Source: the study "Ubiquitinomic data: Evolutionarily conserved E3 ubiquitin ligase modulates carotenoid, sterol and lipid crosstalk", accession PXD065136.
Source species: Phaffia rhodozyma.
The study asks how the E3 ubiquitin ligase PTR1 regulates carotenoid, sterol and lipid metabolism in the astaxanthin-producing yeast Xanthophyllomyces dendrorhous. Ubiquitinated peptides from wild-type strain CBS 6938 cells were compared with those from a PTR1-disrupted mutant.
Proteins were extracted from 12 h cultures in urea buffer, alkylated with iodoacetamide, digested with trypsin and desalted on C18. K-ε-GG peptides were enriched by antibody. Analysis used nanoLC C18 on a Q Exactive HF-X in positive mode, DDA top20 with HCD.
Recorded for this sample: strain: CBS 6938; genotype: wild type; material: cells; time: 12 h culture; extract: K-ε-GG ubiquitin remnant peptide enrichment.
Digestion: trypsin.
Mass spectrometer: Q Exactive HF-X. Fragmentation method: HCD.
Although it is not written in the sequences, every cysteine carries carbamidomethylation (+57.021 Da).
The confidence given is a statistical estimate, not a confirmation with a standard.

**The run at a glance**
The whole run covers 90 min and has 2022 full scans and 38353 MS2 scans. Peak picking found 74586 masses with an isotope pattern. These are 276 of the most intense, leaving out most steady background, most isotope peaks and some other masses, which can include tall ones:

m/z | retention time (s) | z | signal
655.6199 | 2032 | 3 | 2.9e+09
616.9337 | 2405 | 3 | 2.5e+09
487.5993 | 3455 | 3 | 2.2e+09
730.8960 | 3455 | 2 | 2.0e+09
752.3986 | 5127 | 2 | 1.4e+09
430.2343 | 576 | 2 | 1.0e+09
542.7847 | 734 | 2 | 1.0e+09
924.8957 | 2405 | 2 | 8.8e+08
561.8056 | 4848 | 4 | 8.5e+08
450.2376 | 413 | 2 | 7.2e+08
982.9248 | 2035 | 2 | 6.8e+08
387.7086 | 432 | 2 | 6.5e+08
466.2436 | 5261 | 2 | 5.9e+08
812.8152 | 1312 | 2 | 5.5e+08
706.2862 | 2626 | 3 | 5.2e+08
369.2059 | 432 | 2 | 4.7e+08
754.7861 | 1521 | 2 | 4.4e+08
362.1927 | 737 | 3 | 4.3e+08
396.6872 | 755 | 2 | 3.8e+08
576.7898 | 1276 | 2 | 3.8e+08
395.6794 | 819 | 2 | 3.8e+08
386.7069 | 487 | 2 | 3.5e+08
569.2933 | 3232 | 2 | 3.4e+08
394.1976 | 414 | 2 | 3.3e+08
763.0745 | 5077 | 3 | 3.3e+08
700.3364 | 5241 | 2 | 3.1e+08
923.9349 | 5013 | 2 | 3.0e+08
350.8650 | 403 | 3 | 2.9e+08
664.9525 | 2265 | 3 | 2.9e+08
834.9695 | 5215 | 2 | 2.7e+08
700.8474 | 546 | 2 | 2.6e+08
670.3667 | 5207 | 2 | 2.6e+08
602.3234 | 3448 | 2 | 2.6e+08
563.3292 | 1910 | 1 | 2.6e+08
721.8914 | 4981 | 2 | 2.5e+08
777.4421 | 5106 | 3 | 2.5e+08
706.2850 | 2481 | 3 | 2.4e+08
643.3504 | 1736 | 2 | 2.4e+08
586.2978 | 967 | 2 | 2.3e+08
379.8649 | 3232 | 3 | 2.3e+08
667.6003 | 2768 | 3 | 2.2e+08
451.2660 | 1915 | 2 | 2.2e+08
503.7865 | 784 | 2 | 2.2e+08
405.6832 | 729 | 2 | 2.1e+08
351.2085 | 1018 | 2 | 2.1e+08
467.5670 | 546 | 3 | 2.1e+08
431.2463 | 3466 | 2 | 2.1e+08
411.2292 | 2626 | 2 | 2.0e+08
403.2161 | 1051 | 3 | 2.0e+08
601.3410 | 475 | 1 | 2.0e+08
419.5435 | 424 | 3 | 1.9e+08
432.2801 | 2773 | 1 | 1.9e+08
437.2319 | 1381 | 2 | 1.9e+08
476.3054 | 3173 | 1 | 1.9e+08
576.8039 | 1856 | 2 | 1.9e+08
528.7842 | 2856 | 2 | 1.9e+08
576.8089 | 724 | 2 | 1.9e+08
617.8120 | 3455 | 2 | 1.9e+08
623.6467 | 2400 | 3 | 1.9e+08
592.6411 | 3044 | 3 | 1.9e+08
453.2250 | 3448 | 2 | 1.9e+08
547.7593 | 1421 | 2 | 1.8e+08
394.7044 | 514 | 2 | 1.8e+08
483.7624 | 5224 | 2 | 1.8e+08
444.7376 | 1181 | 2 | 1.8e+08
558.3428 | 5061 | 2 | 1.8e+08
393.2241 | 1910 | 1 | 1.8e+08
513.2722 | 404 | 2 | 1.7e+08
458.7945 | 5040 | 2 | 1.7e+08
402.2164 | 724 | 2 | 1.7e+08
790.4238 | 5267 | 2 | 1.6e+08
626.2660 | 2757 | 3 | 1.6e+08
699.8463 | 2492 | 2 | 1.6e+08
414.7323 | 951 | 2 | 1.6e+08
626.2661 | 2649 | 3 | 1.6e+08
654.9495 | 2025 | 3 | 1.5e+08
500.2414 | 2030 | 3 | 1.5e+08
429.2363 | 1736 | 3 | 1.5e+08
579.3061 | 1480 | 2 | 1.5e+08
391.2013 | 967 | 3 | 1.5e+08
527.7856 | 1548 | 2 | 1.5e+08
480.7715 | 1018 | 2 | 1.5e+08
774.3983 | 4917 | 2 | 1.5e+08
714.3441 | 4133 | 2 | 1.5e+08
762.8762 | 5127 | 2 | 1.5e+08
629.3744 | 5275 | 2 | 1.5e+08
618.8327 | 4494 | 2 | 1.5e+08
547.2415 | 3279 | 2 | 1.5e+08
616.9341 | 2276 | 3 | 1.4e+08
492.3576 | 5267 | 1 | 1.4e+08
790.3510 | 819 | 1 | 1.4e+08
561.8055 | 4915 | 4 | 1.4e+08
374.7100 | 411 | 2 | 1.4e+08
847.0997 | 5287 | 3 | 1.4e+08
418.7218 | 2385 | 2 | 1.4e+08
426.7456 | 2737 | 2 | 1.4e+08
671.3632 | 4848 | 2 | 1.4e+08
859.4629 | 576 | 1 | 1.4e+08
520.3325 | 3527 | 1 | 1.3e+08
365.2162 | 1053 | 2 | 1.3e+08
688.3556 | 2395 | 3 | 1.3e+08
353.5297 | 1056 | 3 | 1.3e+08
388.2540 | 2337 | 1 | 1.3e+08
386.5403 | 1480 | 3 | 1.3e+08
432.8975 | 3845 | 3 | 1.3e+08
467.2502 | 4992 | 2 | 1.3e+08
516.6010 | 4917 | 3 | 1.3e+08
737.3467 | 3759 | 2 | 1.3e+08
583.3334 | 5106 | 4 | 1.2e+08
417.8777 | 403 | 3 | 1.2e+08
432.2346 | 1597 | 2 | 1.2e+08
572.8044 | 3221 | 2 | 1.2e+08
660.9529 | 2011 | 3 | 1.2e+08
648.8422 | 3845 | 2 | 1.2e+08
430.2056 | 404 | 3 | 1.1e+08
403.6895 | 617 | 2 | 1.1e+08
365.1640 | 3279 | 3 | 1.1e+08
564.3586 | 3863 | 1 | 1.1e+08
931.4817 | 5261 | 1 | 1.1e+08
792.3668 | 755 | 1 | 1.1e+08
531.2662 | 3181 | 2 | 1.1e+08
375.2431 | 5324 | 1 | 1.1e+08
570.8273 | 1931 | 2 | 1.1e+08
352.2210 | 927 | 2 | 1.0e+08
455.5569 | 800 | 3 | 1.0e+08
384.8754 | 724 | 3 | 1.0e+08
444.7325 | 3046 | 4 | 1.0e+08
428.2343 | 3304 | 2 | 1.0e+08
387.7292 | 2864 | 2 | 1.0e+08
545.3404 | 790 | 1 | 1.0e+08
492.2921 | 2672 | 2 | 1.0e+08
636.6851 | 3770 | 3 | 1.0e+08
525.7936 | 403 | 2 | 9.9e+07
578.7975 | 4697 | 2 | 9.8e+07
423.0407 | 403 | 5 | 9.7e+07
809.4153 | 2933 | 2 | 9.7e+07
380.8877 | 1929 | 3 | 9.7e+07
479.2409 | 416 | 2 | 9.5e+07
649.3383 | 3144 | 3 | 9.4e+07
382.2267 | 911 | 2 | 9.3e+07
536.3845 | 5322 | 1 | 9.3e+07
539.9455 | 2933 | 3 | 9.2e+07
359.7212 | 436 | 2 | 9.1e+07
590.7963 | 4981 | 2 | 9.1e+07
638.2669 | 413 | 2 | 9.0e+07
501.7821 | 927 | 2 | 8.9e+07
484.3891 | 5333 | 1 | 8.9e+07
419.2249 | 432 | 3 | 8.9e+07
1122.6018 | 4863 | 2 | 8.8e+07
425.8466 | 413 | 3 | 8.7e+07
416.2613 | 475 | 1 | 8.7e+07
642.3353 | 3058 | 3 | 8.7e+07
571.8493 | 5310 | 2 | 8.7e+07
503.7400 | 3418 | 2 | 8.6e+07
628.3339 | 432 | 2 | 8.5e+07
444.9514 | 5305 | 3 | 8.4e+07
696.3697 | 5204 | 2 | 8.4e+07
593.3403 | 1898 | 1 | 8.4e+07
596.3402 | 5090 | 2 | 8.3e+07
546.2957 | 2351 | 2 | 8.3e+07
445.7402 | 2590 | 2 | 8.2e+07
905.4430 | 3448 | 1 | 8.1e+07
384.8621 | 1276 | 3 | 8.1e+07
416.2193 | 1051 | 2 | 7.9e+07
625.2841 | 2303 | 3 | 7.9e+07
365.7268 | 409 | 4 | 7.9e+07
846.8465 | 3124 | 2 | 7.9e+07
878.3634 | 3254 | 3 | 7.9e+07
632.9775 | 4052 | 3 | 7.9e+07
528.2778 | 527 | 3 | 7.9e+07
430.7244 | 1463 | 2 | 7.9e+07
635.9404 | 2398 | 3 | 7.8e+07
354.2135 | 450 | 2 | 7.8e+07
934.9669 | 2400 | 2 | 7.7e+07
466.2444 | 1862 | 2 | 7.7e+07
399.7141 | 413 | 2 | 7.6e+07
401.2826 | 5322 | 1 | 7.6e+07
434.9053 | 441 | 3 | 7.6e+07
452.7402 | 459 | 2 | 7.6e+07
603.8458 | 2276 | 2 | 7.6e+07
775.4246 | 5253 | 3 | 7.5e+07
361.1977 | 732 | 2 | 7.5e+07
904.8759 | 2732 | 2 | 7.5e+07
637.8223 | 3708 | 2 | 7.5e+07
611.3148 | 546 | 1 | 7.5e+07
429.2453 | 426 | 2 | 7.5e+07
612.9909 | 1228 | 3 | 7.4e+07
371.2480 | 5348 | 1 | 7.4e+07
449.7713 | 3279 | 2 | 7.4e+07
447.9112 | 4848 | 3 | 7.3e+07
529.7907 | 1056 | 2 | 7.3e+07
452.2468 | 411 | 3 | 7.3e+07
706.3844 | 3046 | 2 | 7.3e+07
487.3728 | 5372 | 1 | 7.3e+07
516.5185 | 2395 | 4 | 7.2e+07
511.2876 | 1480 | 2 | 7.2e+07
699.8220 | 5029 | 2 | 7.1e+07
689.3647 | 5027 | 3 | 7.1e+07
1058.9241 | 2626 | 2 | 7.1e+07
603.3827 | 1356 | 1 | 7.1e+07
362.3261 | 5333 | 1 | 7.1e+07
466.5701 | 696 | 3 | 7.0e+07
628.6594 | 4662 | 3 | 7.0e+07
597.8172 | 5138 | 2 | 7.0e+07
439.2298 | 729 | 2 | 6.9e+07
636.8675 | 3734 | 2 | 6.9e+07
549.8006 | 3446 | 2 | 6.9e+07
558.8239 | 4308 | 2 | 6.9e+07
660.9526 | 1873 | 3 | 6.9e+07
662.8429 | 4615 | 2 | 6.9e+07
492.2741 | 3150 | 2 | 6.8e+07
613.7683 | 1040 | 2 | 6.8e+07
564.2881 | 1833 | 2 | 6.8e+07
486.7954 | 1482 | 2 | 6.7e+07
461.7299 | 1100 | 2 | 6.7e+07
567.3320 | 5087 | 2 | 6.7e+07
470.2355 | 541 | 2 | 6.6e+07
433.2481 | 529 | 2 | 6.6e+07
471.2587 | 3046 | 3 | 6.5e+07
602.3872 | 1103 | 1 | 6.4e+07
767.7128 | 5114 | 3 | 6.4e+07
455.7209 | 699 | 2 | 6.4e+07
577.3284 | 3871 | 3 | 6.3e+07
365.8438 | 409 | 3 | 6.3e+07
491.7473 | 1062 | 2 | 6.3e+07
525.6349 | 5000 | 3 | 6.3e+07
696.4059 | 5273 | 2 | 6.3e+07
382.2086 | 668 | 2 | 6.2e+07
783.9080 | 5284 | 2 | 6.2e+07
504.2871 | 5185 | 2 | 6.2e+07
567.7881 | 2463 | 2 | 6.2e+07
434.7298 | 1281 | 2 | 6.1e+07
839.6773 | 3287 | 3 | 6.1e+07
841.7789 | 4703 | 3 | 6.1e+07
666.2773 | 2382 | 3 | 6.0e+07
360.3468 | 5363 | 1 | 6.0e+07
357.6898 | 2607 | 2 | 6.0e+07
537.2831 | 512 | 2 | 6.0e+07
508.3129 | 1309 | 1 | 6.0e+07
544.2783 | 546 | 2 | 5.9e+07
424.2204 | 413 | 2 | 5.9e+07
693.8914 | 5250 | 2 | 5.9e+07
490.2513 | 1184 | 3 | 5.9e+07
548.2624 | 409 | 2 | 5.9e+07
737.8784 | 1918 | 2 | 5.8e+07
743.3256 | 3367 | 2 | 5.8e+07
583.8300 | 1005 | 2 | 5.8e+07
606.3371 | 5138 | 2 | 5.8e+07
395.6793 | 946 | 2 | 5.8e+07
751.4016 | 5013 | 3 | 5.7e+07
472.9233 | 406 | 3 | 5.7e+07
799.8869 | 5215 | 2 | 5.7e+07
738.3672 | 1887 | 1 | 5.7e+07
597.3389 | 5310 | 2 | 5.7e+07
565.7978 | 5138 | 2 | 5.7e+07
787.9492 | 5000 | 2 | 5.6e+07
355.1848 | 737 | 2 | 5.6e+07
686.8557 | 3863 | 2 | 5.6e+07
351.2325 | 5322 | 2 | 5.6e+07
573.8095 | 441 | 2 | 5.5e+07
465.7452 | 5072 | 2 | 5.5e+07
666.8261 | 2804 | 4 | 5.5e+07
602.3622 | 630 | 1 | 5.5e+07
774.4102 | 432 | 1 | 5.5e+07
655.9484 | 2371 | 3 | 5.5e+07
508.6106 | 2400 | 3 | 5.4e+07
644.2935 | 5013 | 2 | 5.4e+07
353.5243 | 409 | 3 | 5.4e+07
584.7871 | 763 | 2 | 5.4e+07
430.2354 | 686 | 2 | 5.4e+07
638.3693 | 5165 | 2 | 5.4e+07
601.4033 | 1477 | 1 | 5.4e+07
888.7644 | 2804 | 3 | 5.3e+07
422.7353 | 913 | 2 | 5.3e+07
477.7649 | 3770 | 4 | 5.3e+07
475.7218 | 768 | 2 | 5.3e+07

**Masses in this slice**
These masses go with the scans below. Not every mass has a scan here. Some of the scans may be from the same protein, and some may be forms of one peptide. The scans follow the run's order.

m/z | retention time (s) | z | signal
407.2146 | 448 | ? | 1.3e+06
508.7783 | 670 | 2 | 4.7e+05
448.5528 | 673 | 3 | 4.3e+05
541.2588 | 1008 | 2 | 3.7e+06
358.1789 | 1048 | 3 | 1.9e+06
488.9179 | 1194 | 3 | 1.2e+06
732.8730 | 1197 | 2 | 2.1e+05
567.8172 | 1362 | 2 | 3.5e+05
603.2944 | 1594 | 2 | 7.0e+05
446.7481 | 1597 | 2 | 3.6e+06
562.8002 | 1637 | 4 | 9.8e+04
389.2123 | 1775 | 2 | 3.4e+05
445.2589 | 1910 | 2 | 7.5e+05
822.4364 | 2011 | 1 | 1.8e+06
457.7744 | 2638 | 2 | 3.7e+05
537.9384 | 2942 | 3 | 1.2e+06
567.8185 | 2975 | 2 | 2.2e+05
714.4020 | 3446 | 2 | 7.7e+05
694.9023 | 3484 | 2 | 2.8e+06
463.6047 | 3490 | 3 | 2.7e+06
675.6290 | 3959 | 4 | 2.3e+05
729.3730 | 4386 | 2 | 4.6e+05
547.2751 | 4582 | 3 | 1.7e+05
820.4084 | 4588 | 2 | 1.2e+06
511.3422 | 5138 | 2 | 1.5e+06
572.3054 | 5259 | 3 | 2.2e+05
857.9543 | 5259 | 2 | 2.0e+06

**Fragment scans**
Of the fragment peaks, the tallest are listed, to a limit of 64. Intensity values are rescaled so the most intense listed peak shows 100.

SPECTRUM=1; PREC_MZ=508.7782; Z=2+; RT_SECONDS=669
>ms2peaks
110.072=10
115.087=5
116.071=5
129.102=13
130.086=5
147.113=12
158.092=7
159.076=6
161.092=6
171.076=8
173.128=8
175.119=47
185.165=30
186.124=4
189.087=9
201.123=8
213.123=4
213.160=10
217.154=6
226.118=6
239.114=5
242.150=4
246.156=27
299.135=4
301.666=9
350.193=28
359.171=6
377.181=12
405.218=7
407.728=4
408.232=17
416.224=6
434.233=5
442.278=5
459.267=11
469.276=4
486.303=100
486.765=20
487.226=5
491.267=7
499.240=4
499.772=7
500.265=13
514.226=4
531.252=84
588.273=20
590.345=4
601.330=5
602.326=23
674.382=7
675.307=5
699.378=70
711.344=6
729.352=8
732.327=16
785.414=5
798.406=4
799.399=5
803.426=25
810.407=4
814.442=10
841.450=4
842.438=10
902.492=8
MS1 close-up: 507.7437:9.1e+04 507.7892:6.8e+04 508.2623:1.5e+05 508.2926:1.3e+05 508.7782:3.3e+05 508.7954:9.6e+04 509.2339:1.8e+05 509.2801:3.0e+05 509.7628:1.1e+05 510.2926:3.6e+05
Best hit: TGTRDPTIR
Reliability: fairly confident, 85%
Labelled peaks:
158.092 y1-NH3+
159.076 b2+
175.119 y1+
416.224 b4+
469.276 y4-NH3+
486.303 y4+
499.772 p-H2O++
500.265 p-NH3++
514.226 b5-NH3+
531.252 b5+
601.330 y5+
711.344 b7-H2O+
729.352 b7+
814.442 a8+
841.450 y7-NH3+
842.438 b8+

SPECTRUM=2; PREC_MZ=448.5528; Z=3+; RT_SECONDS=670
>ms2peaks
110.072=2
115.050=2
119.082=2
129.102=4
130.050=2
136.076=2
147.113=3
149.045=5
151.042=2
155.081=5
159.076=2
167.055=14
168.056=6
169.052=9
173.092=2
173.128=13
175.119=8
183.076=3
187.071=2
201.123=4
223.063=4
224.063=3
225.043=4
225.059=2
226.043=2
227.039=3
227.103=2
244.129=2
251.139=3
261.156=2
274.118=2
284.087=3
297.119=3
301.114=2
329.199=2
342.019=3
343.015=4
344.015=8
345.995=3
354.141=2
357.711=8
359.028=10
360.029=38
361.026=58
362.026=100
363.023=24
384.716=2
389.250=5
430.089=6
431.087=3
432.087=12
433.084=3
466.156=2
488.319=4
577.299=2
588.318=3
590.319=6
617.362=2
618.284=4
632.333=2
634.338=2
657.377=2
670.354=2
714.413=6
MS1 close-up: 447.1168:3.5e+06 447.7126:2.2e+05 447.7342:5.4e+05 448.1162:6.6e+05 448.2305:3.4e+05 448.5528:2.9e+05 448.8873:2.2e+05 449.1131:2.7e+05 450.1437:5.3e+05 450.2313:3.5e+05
Best hit: EANGEEPEVK(+114.04)K
Reliability: leaning, 80%
Not ruled out: EANGEEPEVKK(+114.04) (doubtful, 10%)
These differ only in where the modification sits.
Labelled peaks (top candidate):
129.102 y1-H2O+
147.113 y1+
173.092 a2+
183.076 b2-H2O+
297.119 b3-H2O+
354.141 b4-H2O+
357.711 y5++
389.250 y2+
488.319 y3+
617.362 y4+
714.413 y5+

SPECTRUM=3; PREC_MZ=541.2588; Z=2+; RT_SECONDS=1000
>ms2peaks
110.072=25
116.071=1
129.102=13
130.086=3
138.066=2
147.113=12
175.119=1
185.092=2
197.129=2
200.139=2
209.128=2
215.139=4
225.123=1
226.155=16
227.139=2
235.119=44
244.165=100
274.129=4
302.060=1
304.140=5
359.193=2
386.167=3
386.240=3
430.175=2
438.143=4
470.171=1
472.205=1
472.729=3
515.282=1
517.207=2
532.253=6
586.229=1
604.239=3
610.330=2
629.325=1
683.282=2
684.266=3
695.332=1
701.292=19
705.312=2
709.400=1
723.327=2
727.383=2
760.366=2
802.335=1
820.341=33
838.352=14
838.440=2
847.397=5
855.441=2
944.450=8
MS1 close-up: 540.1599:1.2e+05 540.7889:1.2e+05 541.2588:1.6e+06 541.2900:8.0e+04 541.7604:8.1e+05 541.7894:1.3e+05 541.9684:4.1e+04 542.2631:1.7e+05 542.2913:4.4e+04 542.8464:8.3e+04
Best hit: HPSMNGVDPK
Reliability: confident, 99%
Labelled peaks:
110.072 immonium H
129.102 y1-H2O+
130.086 y1-NH3+
147.113 y1+
185.092 internal-PS
226.155 y2-H2O+
227.139 y2-NH3+
235.119 b2+
244.165 y2+
304.140 b3-H2O+
359.193 y3+
386.167 internal-NGVD
430.175 internal-PSMN
472.729 y9++
515.282 y5+
532.253 p-H2O++
629.325 y6+
695.332 a7+
705.312 b7-H2O+
723.327 b7+
760.366 y7+
820.341 b8-H2O+
838.352 b8+
847.397 y8+
944.450 y9+

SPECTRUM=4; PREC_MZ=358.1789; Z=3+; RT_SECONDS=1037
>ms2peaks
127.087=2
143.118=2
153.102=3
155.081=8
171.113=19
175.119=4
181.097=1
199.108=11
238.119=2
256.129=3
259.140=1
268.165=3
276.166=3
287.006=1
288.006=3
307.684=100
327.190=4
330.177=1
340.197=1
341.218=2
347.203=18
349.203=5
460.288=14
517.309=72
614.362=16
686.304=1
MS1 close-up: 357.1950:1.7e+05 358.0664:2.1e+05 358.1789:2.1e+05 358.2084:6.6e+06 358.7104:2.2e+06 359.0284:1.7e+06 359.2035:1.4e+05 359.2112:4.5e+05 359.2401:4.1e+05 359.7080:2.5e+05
Best hit: TSVVGGMHER
Reliability: tentative, 60%
Labelled peaks:
175.119 y1+
686.304 y6+
Another precursor seems to contribute: TPGLATR, 2+, precursor 358.21. Ions: b2+ 199.108, b3+ 256.129, y2+ 276.166, y3+ 347.203, y4+ 460.288, y5+ 517.309, y6+ 614.362

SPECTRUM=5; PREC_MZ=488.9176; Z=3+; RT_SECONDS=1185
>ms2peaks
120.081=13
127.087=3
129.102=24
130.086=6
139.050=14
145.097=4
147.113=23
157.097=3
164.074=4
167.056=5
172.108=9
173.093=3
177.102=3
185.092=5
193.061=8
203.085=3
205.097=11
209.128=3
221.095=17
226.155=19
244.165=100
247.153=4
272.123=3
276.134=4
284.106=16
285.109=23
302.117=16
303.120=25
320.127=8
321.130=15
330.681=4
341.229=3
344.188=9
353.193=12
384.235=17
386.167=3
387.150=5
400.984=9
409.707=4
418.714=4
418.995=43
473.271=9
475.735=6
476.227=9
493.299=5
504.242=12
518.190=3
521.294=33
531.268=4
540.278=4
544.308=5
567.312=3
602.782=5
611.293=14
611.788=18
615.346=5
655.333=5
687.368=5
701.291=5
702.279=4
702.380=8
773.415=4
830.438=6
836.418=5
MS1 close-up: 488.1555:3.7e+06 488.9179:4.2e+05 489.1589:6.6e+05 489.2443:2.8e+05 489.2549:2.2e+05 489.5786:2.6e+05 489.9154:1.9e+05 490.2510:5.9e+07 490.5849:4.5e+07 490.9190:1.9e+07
Best hit: LNRHPSMNGVDPK
Reliability: confident, 99%
Labelled peaks:
129.102 y1-H2O+
130.086 y1-NH3+
147.113 y1+
226.155 y2-H2O+
244.165 y2+
272.123 internal-GVD
344.188 b6-H2O++
353.193 b6++
384.235 b3+
386.167 internal-NGVD
409.707 b7-H2O++
418.714 b7++
475.735 b8++
493.299 a4+
504.242 b9++
521.294 b4+
602.782 b11-NH3++
611.293 b11++
687.368 b6-H2O+
836.418 b7+

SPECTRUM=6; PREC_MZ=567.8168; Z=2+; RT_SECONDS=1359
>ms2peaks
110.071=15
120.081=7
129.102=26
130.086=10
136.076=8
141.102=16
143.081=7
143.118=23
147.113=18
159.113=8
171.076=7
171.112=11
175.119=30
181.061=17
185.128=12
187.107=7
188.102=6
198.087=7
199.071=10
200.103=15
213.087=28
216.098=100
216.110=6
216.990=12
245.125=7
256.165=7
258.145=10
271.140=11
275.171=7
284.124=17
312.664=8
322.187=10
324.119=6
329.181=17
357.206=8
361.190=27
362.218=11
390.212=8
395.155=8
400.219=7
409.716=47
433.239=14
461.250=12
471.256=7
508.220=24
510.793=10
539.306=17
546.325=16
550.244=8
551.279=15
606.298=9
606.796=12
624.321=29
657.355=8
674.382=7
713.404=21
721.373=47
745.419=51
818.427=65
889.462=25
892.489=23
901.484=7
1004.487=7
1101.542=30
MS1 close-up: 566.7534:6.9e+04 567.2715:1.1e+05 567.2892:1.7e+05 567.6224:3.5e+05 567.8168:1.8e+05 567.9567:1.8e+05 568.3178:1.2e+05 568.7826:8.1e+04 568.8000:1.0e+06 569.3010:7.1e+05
Best hit: K(+114.04)FAQLGTQK
Reliability: confident, 99%
Labelled peaks:
120.081 immonium F
129.102 y1-H2O+
130.086 y1-NH3+
147.113 y1+
258.145 y2-NH3+
275.171 y2+
329.181 y6-NH3++
362.218 a2+
390.212 b2+
400.219 internal-QLGT
433.239 y4+
461.250 b3+
546.325 y5+
657.355 y6-NH3+
674.382 y6+
745.419 y7+
892.489 y8+

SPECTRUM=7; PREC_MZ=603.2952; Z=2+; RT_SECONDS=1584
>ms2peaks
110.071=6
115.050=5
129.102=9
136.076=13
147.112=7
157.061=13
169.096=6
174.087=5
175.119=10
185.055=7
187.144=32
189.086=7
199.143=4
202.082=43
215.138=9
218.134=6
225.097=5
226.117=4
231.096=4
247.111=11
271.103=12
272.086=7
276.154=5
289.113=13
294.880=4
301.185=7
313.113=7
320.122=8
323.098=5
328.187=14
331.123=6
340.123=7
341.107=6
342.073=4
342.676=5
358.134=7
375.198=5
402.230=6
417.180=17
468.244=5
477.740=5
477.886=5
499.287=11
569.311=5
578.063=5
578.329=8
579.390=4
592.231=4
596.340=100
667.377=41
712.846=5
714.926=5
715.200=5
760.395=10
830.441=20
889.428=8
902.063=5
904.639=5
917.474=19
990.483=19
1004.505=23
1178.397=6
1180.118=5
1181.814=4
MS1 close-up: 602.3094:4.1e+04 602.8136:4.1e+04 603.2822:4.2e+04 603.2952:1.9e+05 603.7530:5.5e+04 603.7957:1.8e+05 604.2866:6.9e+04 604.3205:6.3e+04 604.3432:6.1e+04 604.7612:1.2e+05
Best hit: SNSSYAPPTGPK
Reliability: confident, 99%
Labelled peaks:
129.102 y1-H2O+
136.076 immonium Y
147.112 y1+
169.096 internal-AP
174.087 a2+
185.055 b2-NH3+
202.082 b2+
271.103 b3-H2O+
272.086 b3-NH3+
289.113 b3+
301.185 y3+
358.134 b4-H2O+
402.230 y4+
499.287 y5+
578.329 y6-H2O+
592.231 b6-H2O+
596.340 y6+
667.377 y7+
830.441 y8+
917.474 y9+
1004.505 y10+

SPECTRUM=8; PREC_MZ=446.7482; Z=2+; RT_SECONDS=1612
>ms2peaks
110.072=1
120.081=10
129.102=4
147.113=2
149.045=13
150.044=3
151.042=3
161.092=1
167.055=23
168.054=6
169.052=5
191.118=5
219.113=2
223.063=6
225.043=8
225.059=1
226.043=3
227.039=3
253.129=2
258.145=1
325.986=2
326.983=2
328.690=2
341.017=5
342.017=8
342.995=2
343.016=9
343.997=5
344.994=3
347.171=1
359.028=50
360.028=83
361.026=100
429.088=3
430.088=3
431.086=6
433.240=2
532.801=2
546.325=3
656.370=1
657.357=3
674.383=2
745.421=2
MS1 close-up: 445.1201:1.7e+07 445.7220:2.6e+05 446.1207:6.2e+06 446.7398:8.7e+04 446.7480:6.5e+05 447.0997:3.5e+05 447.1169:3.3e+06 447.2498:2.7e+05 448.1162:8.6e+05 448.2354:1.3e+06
Compared with scan 6, this peptide measures about 242.14 Da lighter. Shared peaks include that scan's y1+, y4+, y5+, y6+ and y7+. Shifted by that mass: that scan's b3+ to 219.113 (b2+ here).
Best hit: FAQLGTQK
Reliability: fairly confident, 90%
Labelled peaks:
120.081 immonium F
129.102 y1-H2O+
147.113 y1+
191.118 a2+
219.113 b2+
258.145 y2-NH3+
328.690 y6-H2O++
347.171 b3+
433.240 y4+
546.325 y5+
656.370 y6-H2O+
657.357 y6-NH3+
674.383 y6+
745.421 y7+

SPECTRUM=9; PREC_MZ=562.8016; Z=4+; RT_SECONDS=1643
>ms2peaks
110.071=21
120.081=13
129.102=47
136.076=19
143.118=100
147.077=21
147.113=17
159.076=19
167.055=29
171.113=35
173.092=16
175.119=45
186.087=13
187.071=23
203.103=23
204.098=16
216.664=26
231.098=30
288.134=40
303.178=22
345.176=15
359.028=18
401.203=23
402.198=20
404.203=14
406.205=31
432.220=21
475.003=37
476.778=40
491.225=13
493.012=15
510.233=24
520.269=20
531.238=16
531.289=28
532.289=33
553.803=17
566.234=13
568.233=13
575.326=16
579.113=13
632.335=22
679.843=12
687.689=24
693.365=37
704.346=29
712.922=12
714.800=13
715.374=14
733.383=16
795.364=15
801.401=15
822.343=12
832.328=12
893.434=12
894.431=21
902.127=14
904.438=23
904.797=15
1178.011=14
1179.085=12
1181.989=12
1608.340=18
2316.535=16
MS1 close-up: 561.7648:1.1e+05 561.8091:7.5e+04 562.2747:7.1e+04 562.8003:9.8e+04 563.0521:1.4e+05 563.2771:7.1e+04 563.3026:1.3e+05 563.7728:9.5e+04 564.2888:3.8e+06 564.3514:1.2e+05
Best hit: AVGKVHPDK(+114.04)LNAGNTTVEQR
Reliability: tentative, 45%
Not ruled out: AVGK(+114.04)VHPDKLNAGNTTVEQR (tentative, 40%)
These differ only in where the modification sits.
Labelled peaks (top candidate):
110.071 immonium H
143.118 a2+
171.113 b2+
175.119 y1+
303.178 y2+
432.220 y3+
531.289 y4+
575.326 b6-NH3+
632.335 y5+
693.365 y18+++
715.374 y6-H2O+
733.383 y6+

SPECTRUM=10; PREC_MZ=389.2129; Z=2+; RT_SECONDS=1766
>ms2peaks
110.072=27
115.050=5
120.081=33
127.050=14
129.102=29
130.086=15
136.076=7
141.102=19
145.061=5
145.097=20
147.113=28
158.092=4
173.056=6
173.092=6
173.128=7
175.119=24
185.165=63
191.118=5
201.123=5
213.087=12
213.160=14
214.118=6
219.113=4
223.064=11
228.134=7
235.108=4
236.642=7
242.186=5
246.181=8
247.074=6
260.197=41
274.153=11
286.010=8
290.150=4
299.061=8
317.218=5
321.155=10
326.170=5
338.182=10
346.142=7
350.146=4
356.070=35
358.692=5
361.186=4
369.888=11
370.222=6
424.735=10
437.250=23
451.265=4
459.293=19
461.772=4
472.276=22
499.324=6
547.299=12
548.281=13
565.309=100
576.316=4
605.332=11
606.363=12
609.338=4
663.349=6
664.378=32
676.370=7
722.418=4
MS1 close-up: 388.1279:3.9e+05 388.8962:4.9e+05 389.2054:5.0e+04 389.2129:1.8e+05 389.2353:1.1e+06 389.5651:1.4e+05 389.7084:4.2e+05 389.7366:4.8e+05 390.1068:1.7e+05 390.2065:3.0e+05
Best hit: TADMVLK
Reliability: fairly confident, 90%
Labelled peaks:
129.102 y1-H2O+
130.086 y1-NH3+
145.097 a2+
147.113 y1+
173.092 b2+
242.186 y2-H2O+
260.197 y2+
605.332 y5+
676.370 y6+

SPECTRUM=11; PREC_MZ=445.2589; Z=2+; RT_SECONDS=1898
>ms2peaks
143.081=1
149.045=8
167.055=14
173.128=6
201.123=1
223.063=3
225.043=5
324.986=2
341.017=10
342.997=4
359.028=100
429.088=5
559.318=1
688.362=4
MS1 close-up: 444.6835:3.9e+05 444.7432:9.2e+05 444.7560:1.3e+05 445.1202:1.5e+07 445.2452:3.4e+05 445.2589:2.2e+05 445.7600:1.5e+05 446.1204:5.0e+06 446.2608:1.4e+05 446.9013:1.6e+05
Best hit: TGATGTLLR
Reliability: tentative, 60%
Labelled peaks: -

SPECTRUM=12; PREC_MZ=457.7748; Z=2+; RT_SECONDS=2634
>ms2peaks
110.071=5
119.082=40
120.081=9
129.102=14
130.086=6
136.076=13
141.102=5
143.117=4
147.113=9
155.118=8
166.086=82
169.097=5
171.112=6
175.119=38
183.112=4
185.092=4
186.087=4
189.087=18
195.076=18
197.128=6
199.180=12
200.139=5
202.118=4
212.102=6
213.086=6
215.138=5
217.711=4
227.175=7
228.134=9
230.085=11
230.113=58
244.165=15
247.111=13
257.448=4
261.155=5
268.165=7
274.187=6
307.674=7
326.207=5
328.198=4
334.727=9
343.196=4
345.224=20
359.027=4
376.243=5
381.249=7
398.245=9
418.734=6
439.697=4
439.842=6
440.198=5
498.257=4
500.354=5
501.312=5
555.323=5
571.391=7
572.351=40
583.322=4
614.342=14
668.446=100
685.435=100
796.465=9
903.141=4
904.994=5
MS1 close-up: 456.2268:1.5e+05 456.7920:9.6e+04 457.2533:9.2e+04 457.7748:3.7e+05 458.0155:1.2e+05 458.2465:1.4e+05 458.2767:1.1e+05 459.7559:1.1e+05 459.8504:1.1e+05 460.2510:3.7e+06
Best hit: TQLNIAVR
Reliability: leaning, 70%
Labelled peaks:
175.119 y1+
202.118 a2+
212.102 b2-H2O+
213.086 b2-NH3+
230.113 b2+
274.187 y2+
328.198 y3-NH3+
343.196 b3+
345.224 y3+
555.323 y5-NH3+
572.351 y5+
685.435 y6+
796.465 y7-NH3+

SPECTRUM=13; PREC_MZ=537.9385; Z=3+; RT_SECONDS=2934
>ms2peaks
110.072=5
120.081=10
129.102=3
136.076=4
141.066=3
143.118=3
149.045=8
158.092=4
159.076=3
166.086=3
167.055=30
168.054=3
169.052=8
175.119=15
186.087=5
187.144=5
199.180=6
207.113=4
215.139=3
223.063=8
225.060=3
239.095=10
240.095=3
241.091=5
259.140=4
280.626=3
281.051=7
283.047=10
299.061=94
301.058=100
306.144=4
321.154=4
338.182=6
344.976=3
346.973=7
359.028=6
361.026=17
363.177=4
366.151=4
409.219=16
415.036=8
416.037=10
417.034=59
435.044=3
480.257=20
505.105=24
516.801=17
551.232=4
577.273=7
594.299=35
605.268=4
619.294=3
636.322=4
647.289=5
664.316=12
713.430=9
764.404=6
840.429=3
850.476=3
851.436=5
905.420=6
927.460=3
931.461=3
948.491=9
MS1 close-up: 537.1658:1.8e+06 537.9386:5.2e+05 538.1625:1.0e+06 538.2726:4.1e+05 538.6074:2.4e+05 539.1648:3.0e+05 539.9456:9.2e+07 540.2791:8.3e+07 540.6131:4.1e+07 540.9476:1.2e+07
Best hit: GGANNHLPSGLNAAYR
Reliability: confident, 99%
Labelled peaks:
110.072 immonium H
136.076 immonium Y
158.092 a3+
175.119 y1+
186.087 b3+
306.144 internal-AAY
321.154 y2-NH3+
338.182 y2+
366.151 internal-NNH
409.219 y3+
480.257 y4+
551.232 b6+
577.273 y5-NH3+
594.299 y5+
636.322 a7+
647.289 b7-NH3+
664.316 b7+
764.404 y7+
851.436 y8+
905.420 b10+
931.461 y9-NH3+
948.491 y9+

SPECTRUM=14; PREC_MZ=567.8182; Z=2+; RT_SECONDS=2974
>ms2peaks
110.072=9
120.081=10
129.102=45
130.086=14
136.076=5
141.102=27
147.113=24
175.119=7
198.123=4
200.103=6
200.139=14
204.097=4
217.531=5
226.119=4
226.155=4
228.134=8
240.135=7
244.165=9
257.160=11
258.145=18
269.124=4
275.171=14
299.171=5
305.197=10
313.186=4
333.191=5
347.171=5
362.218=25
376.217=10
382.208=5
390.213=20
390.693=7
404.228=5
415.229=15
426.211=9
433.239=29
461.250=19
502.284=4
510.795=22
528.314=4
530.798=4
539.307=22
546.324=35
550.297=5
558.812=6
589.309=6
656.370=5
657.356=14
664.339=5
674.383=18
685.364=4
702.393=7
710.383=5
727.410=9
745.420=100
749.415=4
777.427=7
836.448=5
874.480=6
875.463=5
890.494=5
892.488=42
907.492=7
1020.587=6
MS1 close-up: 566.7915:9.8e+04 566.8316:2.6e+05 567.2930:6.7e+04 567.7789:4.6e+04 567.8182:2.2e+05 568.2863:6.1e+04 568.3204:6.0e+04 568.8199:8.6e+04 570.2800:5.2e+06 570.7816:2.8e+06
The same precursor as scan 6, but 27 min later. Shared peaks include scan 6's b3+, y1+, y2+, y4+, y5+, y6+, y7+ and y8+.
Best hit: K(+114.04)FAQLGTQK
Reliability: confident, 99%
Labelled peaks:
120.081 immonium F
129.102 y1-H2O+
130.086 y1-NH3+
147.113 y1+
200.103 internal-AQ
257.160 y2-H2O+
258.145 y2-NH3+
275.171 y2+
299.171 internal-QLG
313.186 internal-AQL
347.171 internal-FAQ
362.218 a2+
376.217 y3+
390.213 b2+
415.229 y4-H2O+
433.239 y4+
461.250 b3+
528.314 y5-H2O+
546.324 y5+
558.812 p-H2O++
589.309 b4+
656.370 y6-H2O+
657.356 y6-NH3+
674.383 y6+
685.364 b5-NH3+
702.393 b5+
727.410 y7-H2O+
745.420 y7+
874.480 y8-H2O+
875.463 y8-NH3+
892.488 y8+

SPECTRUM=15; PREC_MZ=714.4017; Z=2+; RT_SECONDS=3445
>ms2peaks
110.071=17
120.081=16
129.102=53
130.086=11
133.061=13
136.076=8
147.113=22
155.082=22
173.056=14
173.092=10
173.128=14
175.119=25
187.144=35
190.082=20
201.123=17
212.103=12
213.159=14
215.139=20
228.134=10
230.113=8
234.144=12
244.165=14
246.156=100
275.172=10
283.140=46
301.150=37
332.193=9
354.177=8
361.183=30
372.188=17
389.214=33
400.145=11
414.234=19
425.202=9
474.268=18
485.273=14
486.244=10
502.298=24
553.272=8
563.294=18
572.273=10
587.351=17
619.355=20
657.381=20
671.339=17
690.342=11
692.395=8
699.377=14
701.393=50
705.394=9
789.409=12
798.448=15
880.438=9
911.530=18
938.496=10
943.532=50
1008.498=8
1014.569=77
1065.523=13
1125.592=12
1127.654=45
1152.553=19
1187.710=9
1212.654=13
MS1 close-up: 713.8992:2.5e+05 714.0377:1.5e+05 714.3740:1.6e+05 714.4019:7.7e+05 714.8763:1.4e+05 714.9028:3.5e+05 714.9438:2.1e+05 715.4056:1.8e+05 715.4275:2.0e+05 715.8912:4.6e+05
Best hit: ATQLAK(+114.04)NLLDAR
Reliability: confident, 99%
Labelled peaks:
155.082 b2-H2O+
173.092 b2+
175.119 y1+
212.103 internal-TQ-H2O
228.134 internal-NL
230.113 internal-TQ
246.156 y2+
283.140 b3-H2O+
301.150 b3+
361.183 y3+
414.234 b4+
474.268 y4+
485.273 b5+
587.351 y5+
619.355 y10-H2O++
701.393 y6+
705.394 p-H2O++
943.532 y7+
1014.569 y8+
1127.654 y9+

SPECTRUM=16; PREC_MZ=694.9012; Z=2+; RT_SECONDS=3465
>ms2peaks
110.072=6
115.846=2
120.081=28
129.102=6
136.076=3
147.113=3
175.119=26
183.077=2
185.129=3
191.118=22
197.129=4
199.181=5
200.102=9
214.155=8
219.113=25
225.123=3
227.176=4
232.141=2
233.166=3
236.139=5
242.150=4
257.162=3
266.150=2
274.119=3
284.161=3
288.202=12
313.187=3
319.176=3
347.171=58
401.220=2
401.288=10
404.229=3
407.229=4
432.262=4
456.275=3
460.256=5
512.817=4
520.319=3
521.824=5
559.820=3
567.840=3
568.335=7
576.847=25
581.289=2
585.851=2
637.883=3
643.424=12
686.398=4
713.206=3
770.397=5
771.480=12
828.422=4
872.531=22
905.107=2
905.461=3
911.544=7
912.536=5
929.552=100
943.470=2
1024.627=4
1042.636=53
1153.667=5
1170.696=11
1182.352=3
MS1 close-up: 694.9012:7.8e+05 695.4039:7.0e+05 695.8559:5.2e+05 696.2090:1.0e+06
Against scan 8, this peptide measures about 496.31 Da heavier. Recurring here: scan 8's b2+ and b3+. Shifted by that mass: scan 8's y1+ to 643.424 (y4+ here), y4+ to 929.552 (y7+ here), y5+ to 1042.636 (y8+ here), y6+ to 1170.696 (y9+ here).
Best hit: FAQLGTQK(+114.04)LLR
Reliability: confident, 99%
Labelled peaks:
120.081 immonium F
175.119 y1+
191.118 a2+
199.181 internal-LL-CO
200.102 internal-AQ
214.155 internal-QL-CO
219.113 b2+
227.176 internal-LL
242.150 internal-QL
288.202 y2+
313.187 internal-AQL
319.176 a3+
347.171 b3+
401.288 y3+
432.262 a4+
456.275 y7-H2O++
460.256 b4+
512.817 y8-H2O++
521.824 y8++
576.847 y9-H2O++
585.851 y9++
643.424 y4+
771.480 y5+
872.531 y6+
911.544 y7-H2O+
929.552 y7+
1024.627 y8-H2O+
1042.636 y8+
1153.667 y9-NH3+
1170.696 y9+

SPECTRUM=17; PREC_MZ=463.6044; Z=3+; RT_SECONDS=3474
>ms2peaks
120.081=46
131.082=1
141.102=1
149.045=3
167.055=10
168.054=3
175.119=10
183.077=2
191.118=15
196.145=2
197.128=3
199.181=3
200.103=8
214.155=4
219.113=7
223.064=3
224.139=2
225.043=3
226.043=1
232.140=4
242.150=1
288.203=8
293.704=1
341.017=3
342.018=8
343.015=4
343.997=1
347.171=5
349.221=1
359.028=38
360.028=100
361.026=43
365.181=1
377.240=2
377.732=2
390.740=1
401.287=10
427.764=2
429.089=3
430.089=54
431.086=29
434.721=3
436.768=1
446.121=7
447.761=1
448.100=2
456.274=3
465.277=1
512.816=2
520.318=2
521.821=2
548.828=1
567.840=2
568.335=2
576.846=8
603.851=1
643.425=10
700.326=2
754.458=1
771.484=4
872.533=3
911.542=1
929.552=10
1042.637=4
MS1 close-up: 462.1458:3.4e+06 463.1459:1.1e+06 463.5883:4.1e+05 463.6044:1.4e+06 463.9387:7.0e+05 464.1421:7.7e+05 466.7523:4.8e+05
Same neutral mass as scan 16, in a different charge state and at about the same time. Shared peaks include that scan's y2+, y3+, y4+, y5+, y6+, y7+, y8+ and y8++.
Best hit: FAQLGTQK(+114.04)LLR
Reliability: confident, 99%
Labelled peaks:
120.081 immonium F
175.119 y1+
191.118 a2+
219.113 b2+
288.203 y2+
347.171 b3+
377.732 y5-NH3++
401.287 y3+
427.764 y6-H2O++
436.768 y6++
456.274 y7-H2O++
465.277 y7++
512.816 y8-H2O++
521.821 y8++
576.846 y9-H2O++
643.425 y4+
754.458 y5-NH3+
771.484 y5+
872.533 y6+
911.542 y7-H2O+
929.552 y7+
1042.637 y8+

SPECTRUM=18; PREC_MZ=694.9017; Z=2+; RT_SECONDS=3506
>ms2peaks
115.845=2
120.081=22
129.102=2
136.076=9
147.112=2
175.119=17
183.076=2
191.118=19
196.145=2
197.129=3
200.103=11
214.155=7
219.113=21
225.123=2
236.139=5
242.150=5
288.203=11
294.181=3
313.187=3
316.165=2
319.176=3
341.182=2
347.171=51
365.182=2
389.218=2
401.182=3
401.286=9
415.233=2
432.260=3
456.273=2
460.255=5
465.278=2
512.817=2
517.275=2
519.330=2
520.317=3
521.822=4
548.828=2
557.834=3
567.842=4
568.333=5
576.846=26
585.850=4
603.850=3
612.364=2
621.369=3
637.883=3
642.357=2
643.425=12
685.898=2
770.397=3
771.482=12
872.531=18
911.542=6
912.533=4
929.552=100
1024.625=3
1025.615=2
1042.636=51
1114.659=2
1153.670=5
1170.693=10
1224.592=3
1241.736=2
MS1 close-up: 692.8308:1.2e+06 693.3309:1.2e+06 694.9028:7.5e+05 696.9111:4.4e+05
The same precursor as scan 16. Recurring here: that scan's y4+, y5+, y6+, y7+, y8+, y8++, y9+ and y9++.
Best hit: FAQLGTQK(+114.04)LLR
Reliability: confident, 99%
Labelled peaks:
120.081 immonium F
175.119 y1+
191.118 a2+
200.103 internal-AQ
214.155 internal-QL-CO
219.113 b2+
242.150 internal-QL
288.203 y2+
313.187 internal-AQL
319.176 a3+
347.171 b3+
401.286 y3+
432.260 a4+
456.273 y7-H2O++
460.255 b4+
465.278 y7++
512.817 y8-H2O++
517.275 b5+
521.822 y8++
576.846 y9-H2O++
585.850 y9++
612.364 y10-H2O++
621.369 y10++
643.425 y4+
685.898 p-H2O++
771.482 y5+
872.531 y6+
911.542 y7-H2O+
912.533 y7-NH3+
929.552 y7+
1024.625 y8-H2O+
1025.615 y8-NH3+
1042.636 y8+
1153.670 y9-NH3+
1170.693 y9+
1241.736 y10+

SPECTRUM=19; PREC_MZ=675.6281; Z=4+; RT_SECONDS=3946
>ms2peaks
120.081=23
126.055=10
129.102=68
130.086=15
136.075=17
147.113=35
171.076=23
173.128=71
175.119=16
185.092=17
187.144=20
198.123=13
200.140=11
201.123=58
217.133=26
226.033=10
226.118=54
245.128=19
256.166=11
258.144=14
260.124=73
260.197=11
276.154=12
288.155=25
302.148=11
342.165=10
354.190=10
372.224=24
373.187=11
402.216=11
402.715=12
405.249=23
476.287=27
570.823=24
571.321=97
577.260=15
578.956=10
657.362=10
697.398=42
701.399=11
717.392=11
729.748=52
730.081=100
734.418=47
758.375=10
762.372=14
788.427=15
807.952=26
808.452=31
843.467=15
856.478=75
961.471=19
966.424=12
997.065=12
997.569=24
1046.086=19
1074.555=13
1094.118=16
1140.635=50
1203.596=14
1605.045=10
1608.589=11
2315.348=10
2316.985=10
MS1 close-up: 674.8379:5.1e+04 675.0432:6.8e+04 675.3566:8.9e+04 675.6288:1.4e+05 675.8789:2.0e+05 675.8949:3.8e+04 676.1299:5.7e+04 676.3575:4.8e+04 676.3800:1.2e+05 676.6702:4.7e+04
Best hit: TVSPQPPPLAPFGAAKPSISQQKPQK
Reliability: fairly confident, 90%
Labelled peaks:
120.081 immonium F
129.102 y1-H2O+
130.086 y1-NH3+
147.113 y1+
173.128 a2+
185.092 internal-SP
198.123 internal-PQ-CO
200.140 internal-AK
201.123 b2+
217.133 internal-PF-CO
226.118 internal-PQ
245.128 internal-PF
258.144 y2-NH3+
288.155 b3+
302.148 internal-PFG
372.224 y3+
373.187 internal-APFG
405.249 internal-PPPL
476.287 internal-PPPLA
570.823 y10++
571.321 y16+++
697.398 y20+++
729.748 y21+++
730.081 y21+++ isotope
734.418 y14++
807.952 y15++
808.452 y15++ isotope
843.467 y7+
856.478 y16++
997.065 y19++
997.569 y19++ isotope
1094.118 y21++
1140.635 y10+

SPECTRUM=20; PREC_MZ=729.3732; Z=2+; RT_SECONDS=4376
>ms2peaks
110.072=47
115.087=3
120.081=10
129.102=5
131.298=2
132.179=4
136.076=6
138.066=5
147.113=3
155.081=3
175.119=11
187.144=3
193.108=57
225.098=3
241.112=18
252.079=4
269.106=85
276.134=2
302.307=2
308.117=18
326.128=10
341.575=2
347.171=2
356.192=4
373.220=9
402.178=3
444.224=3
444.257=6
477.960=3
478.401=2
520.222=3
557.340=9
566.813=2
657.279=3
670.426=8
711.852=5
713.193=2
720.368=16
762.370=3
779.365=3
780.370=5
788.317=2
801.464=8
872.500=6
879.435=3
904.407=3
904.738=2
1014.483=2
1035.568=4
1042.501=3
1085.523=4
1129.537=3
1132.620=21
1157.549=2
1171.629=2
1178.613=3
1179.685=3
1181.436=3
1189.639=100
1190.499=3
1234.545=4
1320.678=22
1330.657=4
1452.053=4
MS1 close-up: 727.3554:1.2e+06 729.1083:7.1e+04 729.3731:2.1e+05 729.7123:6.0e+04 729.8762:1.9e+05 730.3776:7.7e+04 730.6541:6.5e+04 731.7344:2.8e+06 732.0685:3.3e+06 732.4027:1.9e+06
Best hit: HMGPYAMILAPTR
Reliability: confident, 99%
Labelled peaks:
110.072 immonium H
136.076 immonium Y
155.081 internal-GP
175.119 y1+
241.112 a2+
269.106 b2+
308.117 b3-H2O+
326.128 b3+
356.192 y3-NH3+
373.220 y3+
444.257 y4+
557.340 y5+
566.813 y10++
657.279 b6+
670.426 y6+
720.368 p-H2O++
788.317 b7+
801.464 y7+
872.500 y8+
1014.483 b9+
1035.568 y9+
1085.523 b10+
1132.620 y10+
1171.629 y11-H2O+
1189.639 y11+
1320.678 y12+

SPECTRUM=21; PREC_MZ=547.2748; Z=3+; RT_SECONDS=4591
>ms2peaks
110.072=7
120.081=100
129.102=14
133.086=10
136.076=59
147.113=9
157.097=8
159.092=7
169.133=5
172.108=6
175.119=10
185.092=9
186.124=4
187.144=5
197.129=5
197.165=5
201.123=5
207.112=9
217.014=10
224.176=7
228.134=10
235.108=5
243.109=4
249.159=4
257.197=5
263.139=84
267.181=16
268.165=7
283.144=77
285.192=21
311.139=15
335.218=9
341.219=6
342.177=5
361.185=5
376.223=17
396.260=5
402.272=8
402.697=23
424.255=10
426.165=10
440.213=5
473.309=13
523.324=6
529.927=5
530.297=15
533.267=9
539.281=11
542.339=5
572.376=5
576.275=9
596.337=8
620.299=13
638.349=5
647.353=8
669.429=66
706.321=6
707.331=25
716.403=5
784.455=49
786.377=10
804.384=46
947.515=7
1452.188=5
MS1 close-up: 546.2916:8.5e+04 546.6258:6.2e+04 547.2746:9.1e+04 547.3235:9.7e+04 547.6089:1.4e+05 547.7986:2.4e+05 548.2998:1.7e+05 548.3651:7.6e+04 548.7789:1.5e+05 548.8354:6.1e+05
Best hit: SFQNVFIPSSSSSPR
Reliability: confident, 99%
Labelled peaks:
120.081 immonium F
175.119 y1+
207.112 a2+
235.108 b2+
342.177 y3-NH3+
361.185 internal-NVF
402.697 y8++
533.267 y5+
576.275 b5+
620.299 y6+
706.321 b6-NH3+
707.331 y7+
786.377 y8-H2O+
804.384 y8+

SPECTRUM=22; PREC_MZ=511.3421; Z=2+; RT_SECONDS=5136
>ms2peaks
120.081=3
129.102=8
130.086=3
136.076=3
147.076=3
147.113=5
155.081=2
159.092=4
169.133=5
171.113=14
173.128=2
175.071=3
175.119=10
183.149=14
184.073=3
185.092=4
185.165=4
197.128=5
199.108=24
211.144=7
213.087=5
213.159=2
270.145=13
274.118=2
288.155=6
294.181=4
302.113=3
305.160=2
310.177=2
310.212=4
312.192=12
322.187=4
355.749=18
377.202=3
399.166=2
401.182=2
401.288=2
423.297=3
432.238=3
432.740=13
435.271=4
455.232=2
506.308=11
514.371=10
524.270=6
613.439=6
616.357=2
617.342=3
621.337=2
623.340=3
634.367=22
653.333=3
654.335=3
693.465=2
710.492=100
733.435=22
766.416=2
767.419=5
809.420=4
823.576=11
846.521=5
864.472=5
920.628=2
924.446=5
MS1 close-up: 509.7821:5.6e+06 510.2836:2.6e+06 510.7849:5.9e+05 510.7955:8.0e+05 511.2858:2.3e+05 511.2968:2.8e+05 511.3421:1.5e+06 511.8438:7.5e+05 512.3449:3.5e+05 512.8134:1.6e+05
Best hit: TPIPVILLR
Reliability: confident, 99%
Labelled peaks:
169.133 internal-PV-CO
171.113 a2+
175.119 y1+
183.149 internal-PI-CO
185.165 internal-VI-CO
197.128 internal-PV
199.108 b2+
211.144 internal-PI
213.159 internal-VI
294.181 b3-H2O+
310.212 internal-IPV
312.192 b3+
355.749 y6++
401.288 y3+
423.297 internal-IPVI
514.371 y4+
613.439 y5+
693.465 y6-NH3+
710.492 y6+
823.576 y7+
920.628 y8+
Another precursor seems to contribute: SSIVQALFR, 2+, precursor 510.80. Ions: b2+ 175.071, b3+ 288.155, y2+ 322.187, y3+ 435.271, y4+ 506.308, y5+ 634.367, y6+ 733.435, y7+ 846.521

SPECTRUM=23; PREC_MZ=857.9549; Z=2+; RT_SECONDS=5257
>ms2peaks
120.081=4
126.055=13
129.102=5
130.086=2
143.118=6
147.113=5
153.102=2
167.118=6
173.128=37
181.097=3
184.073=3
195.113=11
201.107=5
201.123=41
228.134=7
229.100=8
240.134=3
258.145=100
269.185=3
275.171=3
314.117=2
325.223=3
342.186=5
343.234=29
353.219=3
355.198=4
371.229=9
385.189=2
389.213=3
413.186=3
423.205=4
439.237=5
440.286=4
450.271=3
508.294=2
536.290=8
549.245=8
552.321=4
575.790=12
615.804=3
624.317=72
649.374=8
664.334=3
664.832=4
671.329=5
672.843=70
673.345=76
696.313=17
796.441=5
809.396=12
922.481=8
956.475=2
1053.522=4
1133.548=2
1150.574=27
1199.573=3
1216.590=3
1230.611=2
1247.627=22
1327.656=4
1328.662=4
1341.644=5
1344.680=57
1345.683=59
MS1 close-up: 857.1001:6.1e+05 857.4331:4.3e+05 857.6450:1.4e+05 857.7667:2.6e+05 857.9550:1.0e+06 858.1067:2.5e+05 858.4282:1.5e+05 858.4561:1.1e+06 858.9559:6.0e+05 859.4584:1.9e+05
Best hit: TVGLPPPMIIFCNQK
Reliability: confident, 99%
Labelled peaks:
120.081 immonium F
129.102 y1-H2O+
130.086 y1-NH3+
147.113 y1+
167.118 internal-PP-CO
173.128 a2+
195.113 internal-PP
201.107 internal-PM-CO
201.123 b2+
229.100 internal-PM
240.134 b3-H2O+
258.145 b3+
275.171 y2+
342.186 internal-PMI
343.234 a4+
353.219 b4-H2O+
371.229 b4+
389.213 y3+
423.205 internal-PPPM
439.237 internal-PPMI
450.271 b5-H2O+
536.290 internal-PPPMI
549.245 y4+
552.321 internal-PPMII
575.790 y9++
615.804 y10-NH3++
624.317 y10++
649.374 internal-PPPMII
664.334 y11-NH3++
664.832 y11-NH3++ isotope
672.843 y11++
673.345 y11++ isotope
696.313 y5+
809.396 y6+
922.481 y7+
1053.522 y8+
1133.548 y9-NH3+
1150.574 y9+
1230.611 y10-NH3+
1247.627 y10+
1327.656 y11-NH3+
1328.662 y11-NH3+ isotope
1344.680 y11+
1345.683 y11+ isotope

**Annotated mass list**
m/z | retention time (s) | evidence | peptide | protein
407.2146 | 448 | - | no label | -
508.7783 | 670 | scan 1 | TGTRDPTIR | Protein phosphatase 2A-associated protein (A0A0F7SIJ9)
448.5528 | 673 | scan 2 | EANGEEPEVK(+114.04)K (site uncertain) | 60S ribosomal protein L29 (A0A0F7SH11)
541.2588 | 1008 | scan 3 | HPSMNGVDPK | 60S ribosomal protein L29 (A0A0F7SH11)
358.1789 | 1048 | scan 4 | TSVVGGMHER (uncertain) | Cytokinin riboside 5'-monophosphate phosphoribohydrolase LOG (A0A0F7SWB9), if the peptide is right
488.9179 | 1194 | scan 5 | LNRHPSMNGVDPK | 60S ribosomal protein L29 (A0A0F7SH11)
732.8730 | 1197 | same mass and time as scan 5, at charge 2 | LNRHPSMNGVDPK | 60S ribosomal protein L29 (A0A0F7SH11)
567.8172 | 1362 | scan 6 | K(+114.04)FAQLGTQK | 60S ribosomal protein L29 (A0A0F7SH11)
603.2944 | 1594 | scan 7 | SNSSYAPPTGPK | RNA helicase (A0A0F7SLR0)
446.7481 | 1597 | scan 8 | FAQLGTQK | 60S ribosomal protein L29 (A0A0F7SH11)
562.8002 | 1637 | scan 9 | AVGKVHPDK(+114.04)LNAGNTTVEQR (site uncertain) | Auxilin-like protein and related proteins containing DnaJ domain (A0A0F7SK25)
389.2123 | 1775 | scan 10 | TADMVLK | RNA helicase (A0A0F7SLR0)
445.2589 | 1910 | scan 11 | TGATGTLLR (uncertain) | tRNA delta(2)-isopentenylpyrophosphate transferase (A0A0F7SKG8), if the peptide is right
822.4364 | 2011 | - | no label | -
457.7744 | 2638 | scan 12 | TQLNIAVR (uncertain) | 60S ribosomal protein L29 (A0A0F7SH11), if the peptide is right
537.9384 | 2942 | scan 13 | GGANNHLPSGLNAAYR | tRNA delta(2)-isopentenylpyrophosphate transferase (A0A0F7SKG8)
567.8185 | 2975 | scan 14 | K(+114.04)FAQLGTQK | 60S ribosomal protein L29 (A0A0F7SH11)
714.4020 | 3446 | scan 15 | ATQLAK(+114.04)NLLDAR | Protein phosphatase 2A-associated protein (A0A0F7SIJ9)
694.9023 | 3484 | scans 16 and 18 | FAQLGTQK(+114.04)LLR | 60S ribosomal protein L29 (A0A0F7SH11)
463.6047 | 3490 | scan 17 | FAQLGTQK(+114.04)LLR | 60S ribosomal protein L29 (A0A0F7SH11)
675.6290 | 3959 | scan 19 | TVSPQPPPLAPFGAAKPSISQQKPQK | Auxilin-like protein and related proteins containing DnaJ domain (A0A0F7SK25)
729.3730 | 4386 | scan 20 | HMGPYAMILAPTR | RNA helicase (A0A0F7SLR0)
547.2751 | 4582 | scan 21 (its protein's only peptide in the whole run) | SFQNVFIPSSSSSPR | (2E,6E)-farnesyl diphosphate synthase (A0A0F7SPU6) (rests on one peptide)
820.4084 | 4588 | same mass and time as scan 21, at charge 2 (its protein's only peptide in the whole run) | SFQNVFIPSSSSSPR | (2E,6E)-farnesyl diphosphate synthase (A0A0F7SPU6) (rests on one peptide)
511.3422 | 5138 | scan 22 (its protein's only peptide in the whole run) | TPIPVILLR | Uroporphyrinogen III synthase UROS/HEM4 (A0A0F7SRB0) (rests on one peptide)
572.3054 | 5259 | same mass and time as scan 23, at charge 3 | TVGLPPPMIIFCNQK | RNA helicase (A0A0F7SLR0)
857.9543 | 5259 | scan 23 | TVGLPPPMIIFCNQK | RNA helicase (A0A0F7SLR0)

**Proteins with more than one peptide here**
- Scans 1 and 15: 2 peptides of Protein phosphatase 2A-associated protein (A0A0F7SIJ9, Phaffia rhodozyma). These scans cover residues 46-57 and 133-141 of its 399 residues.
- Scans 2, 3, 5, 6, 8, 14, 16, 17 and 18: 6 peptides of 60S ribosomal protein L29 (A0A0F7SH11, Phaffia rhodozyma). These scans cover residues 560-572, 578-589 and 594-604 of its 613 residues. Scan 12 may belong here too.
- Scans 7, 10, 20 and 23: 4 peptides of RNA helicase (A0A0F7SLR0, Phaffia rhodozyma). These scans cover residues 145-156, 389-401, 581-595 and 597-603 of its 741 residues.
- Scans 9 and 19: 2 peptides of Auxilin-like protein and related proteins containing DnaJ domain (A0A0F7SK25, Phaffia rhodozyma). These scans cover residues 49-74 and 903-922 of its 941 residues.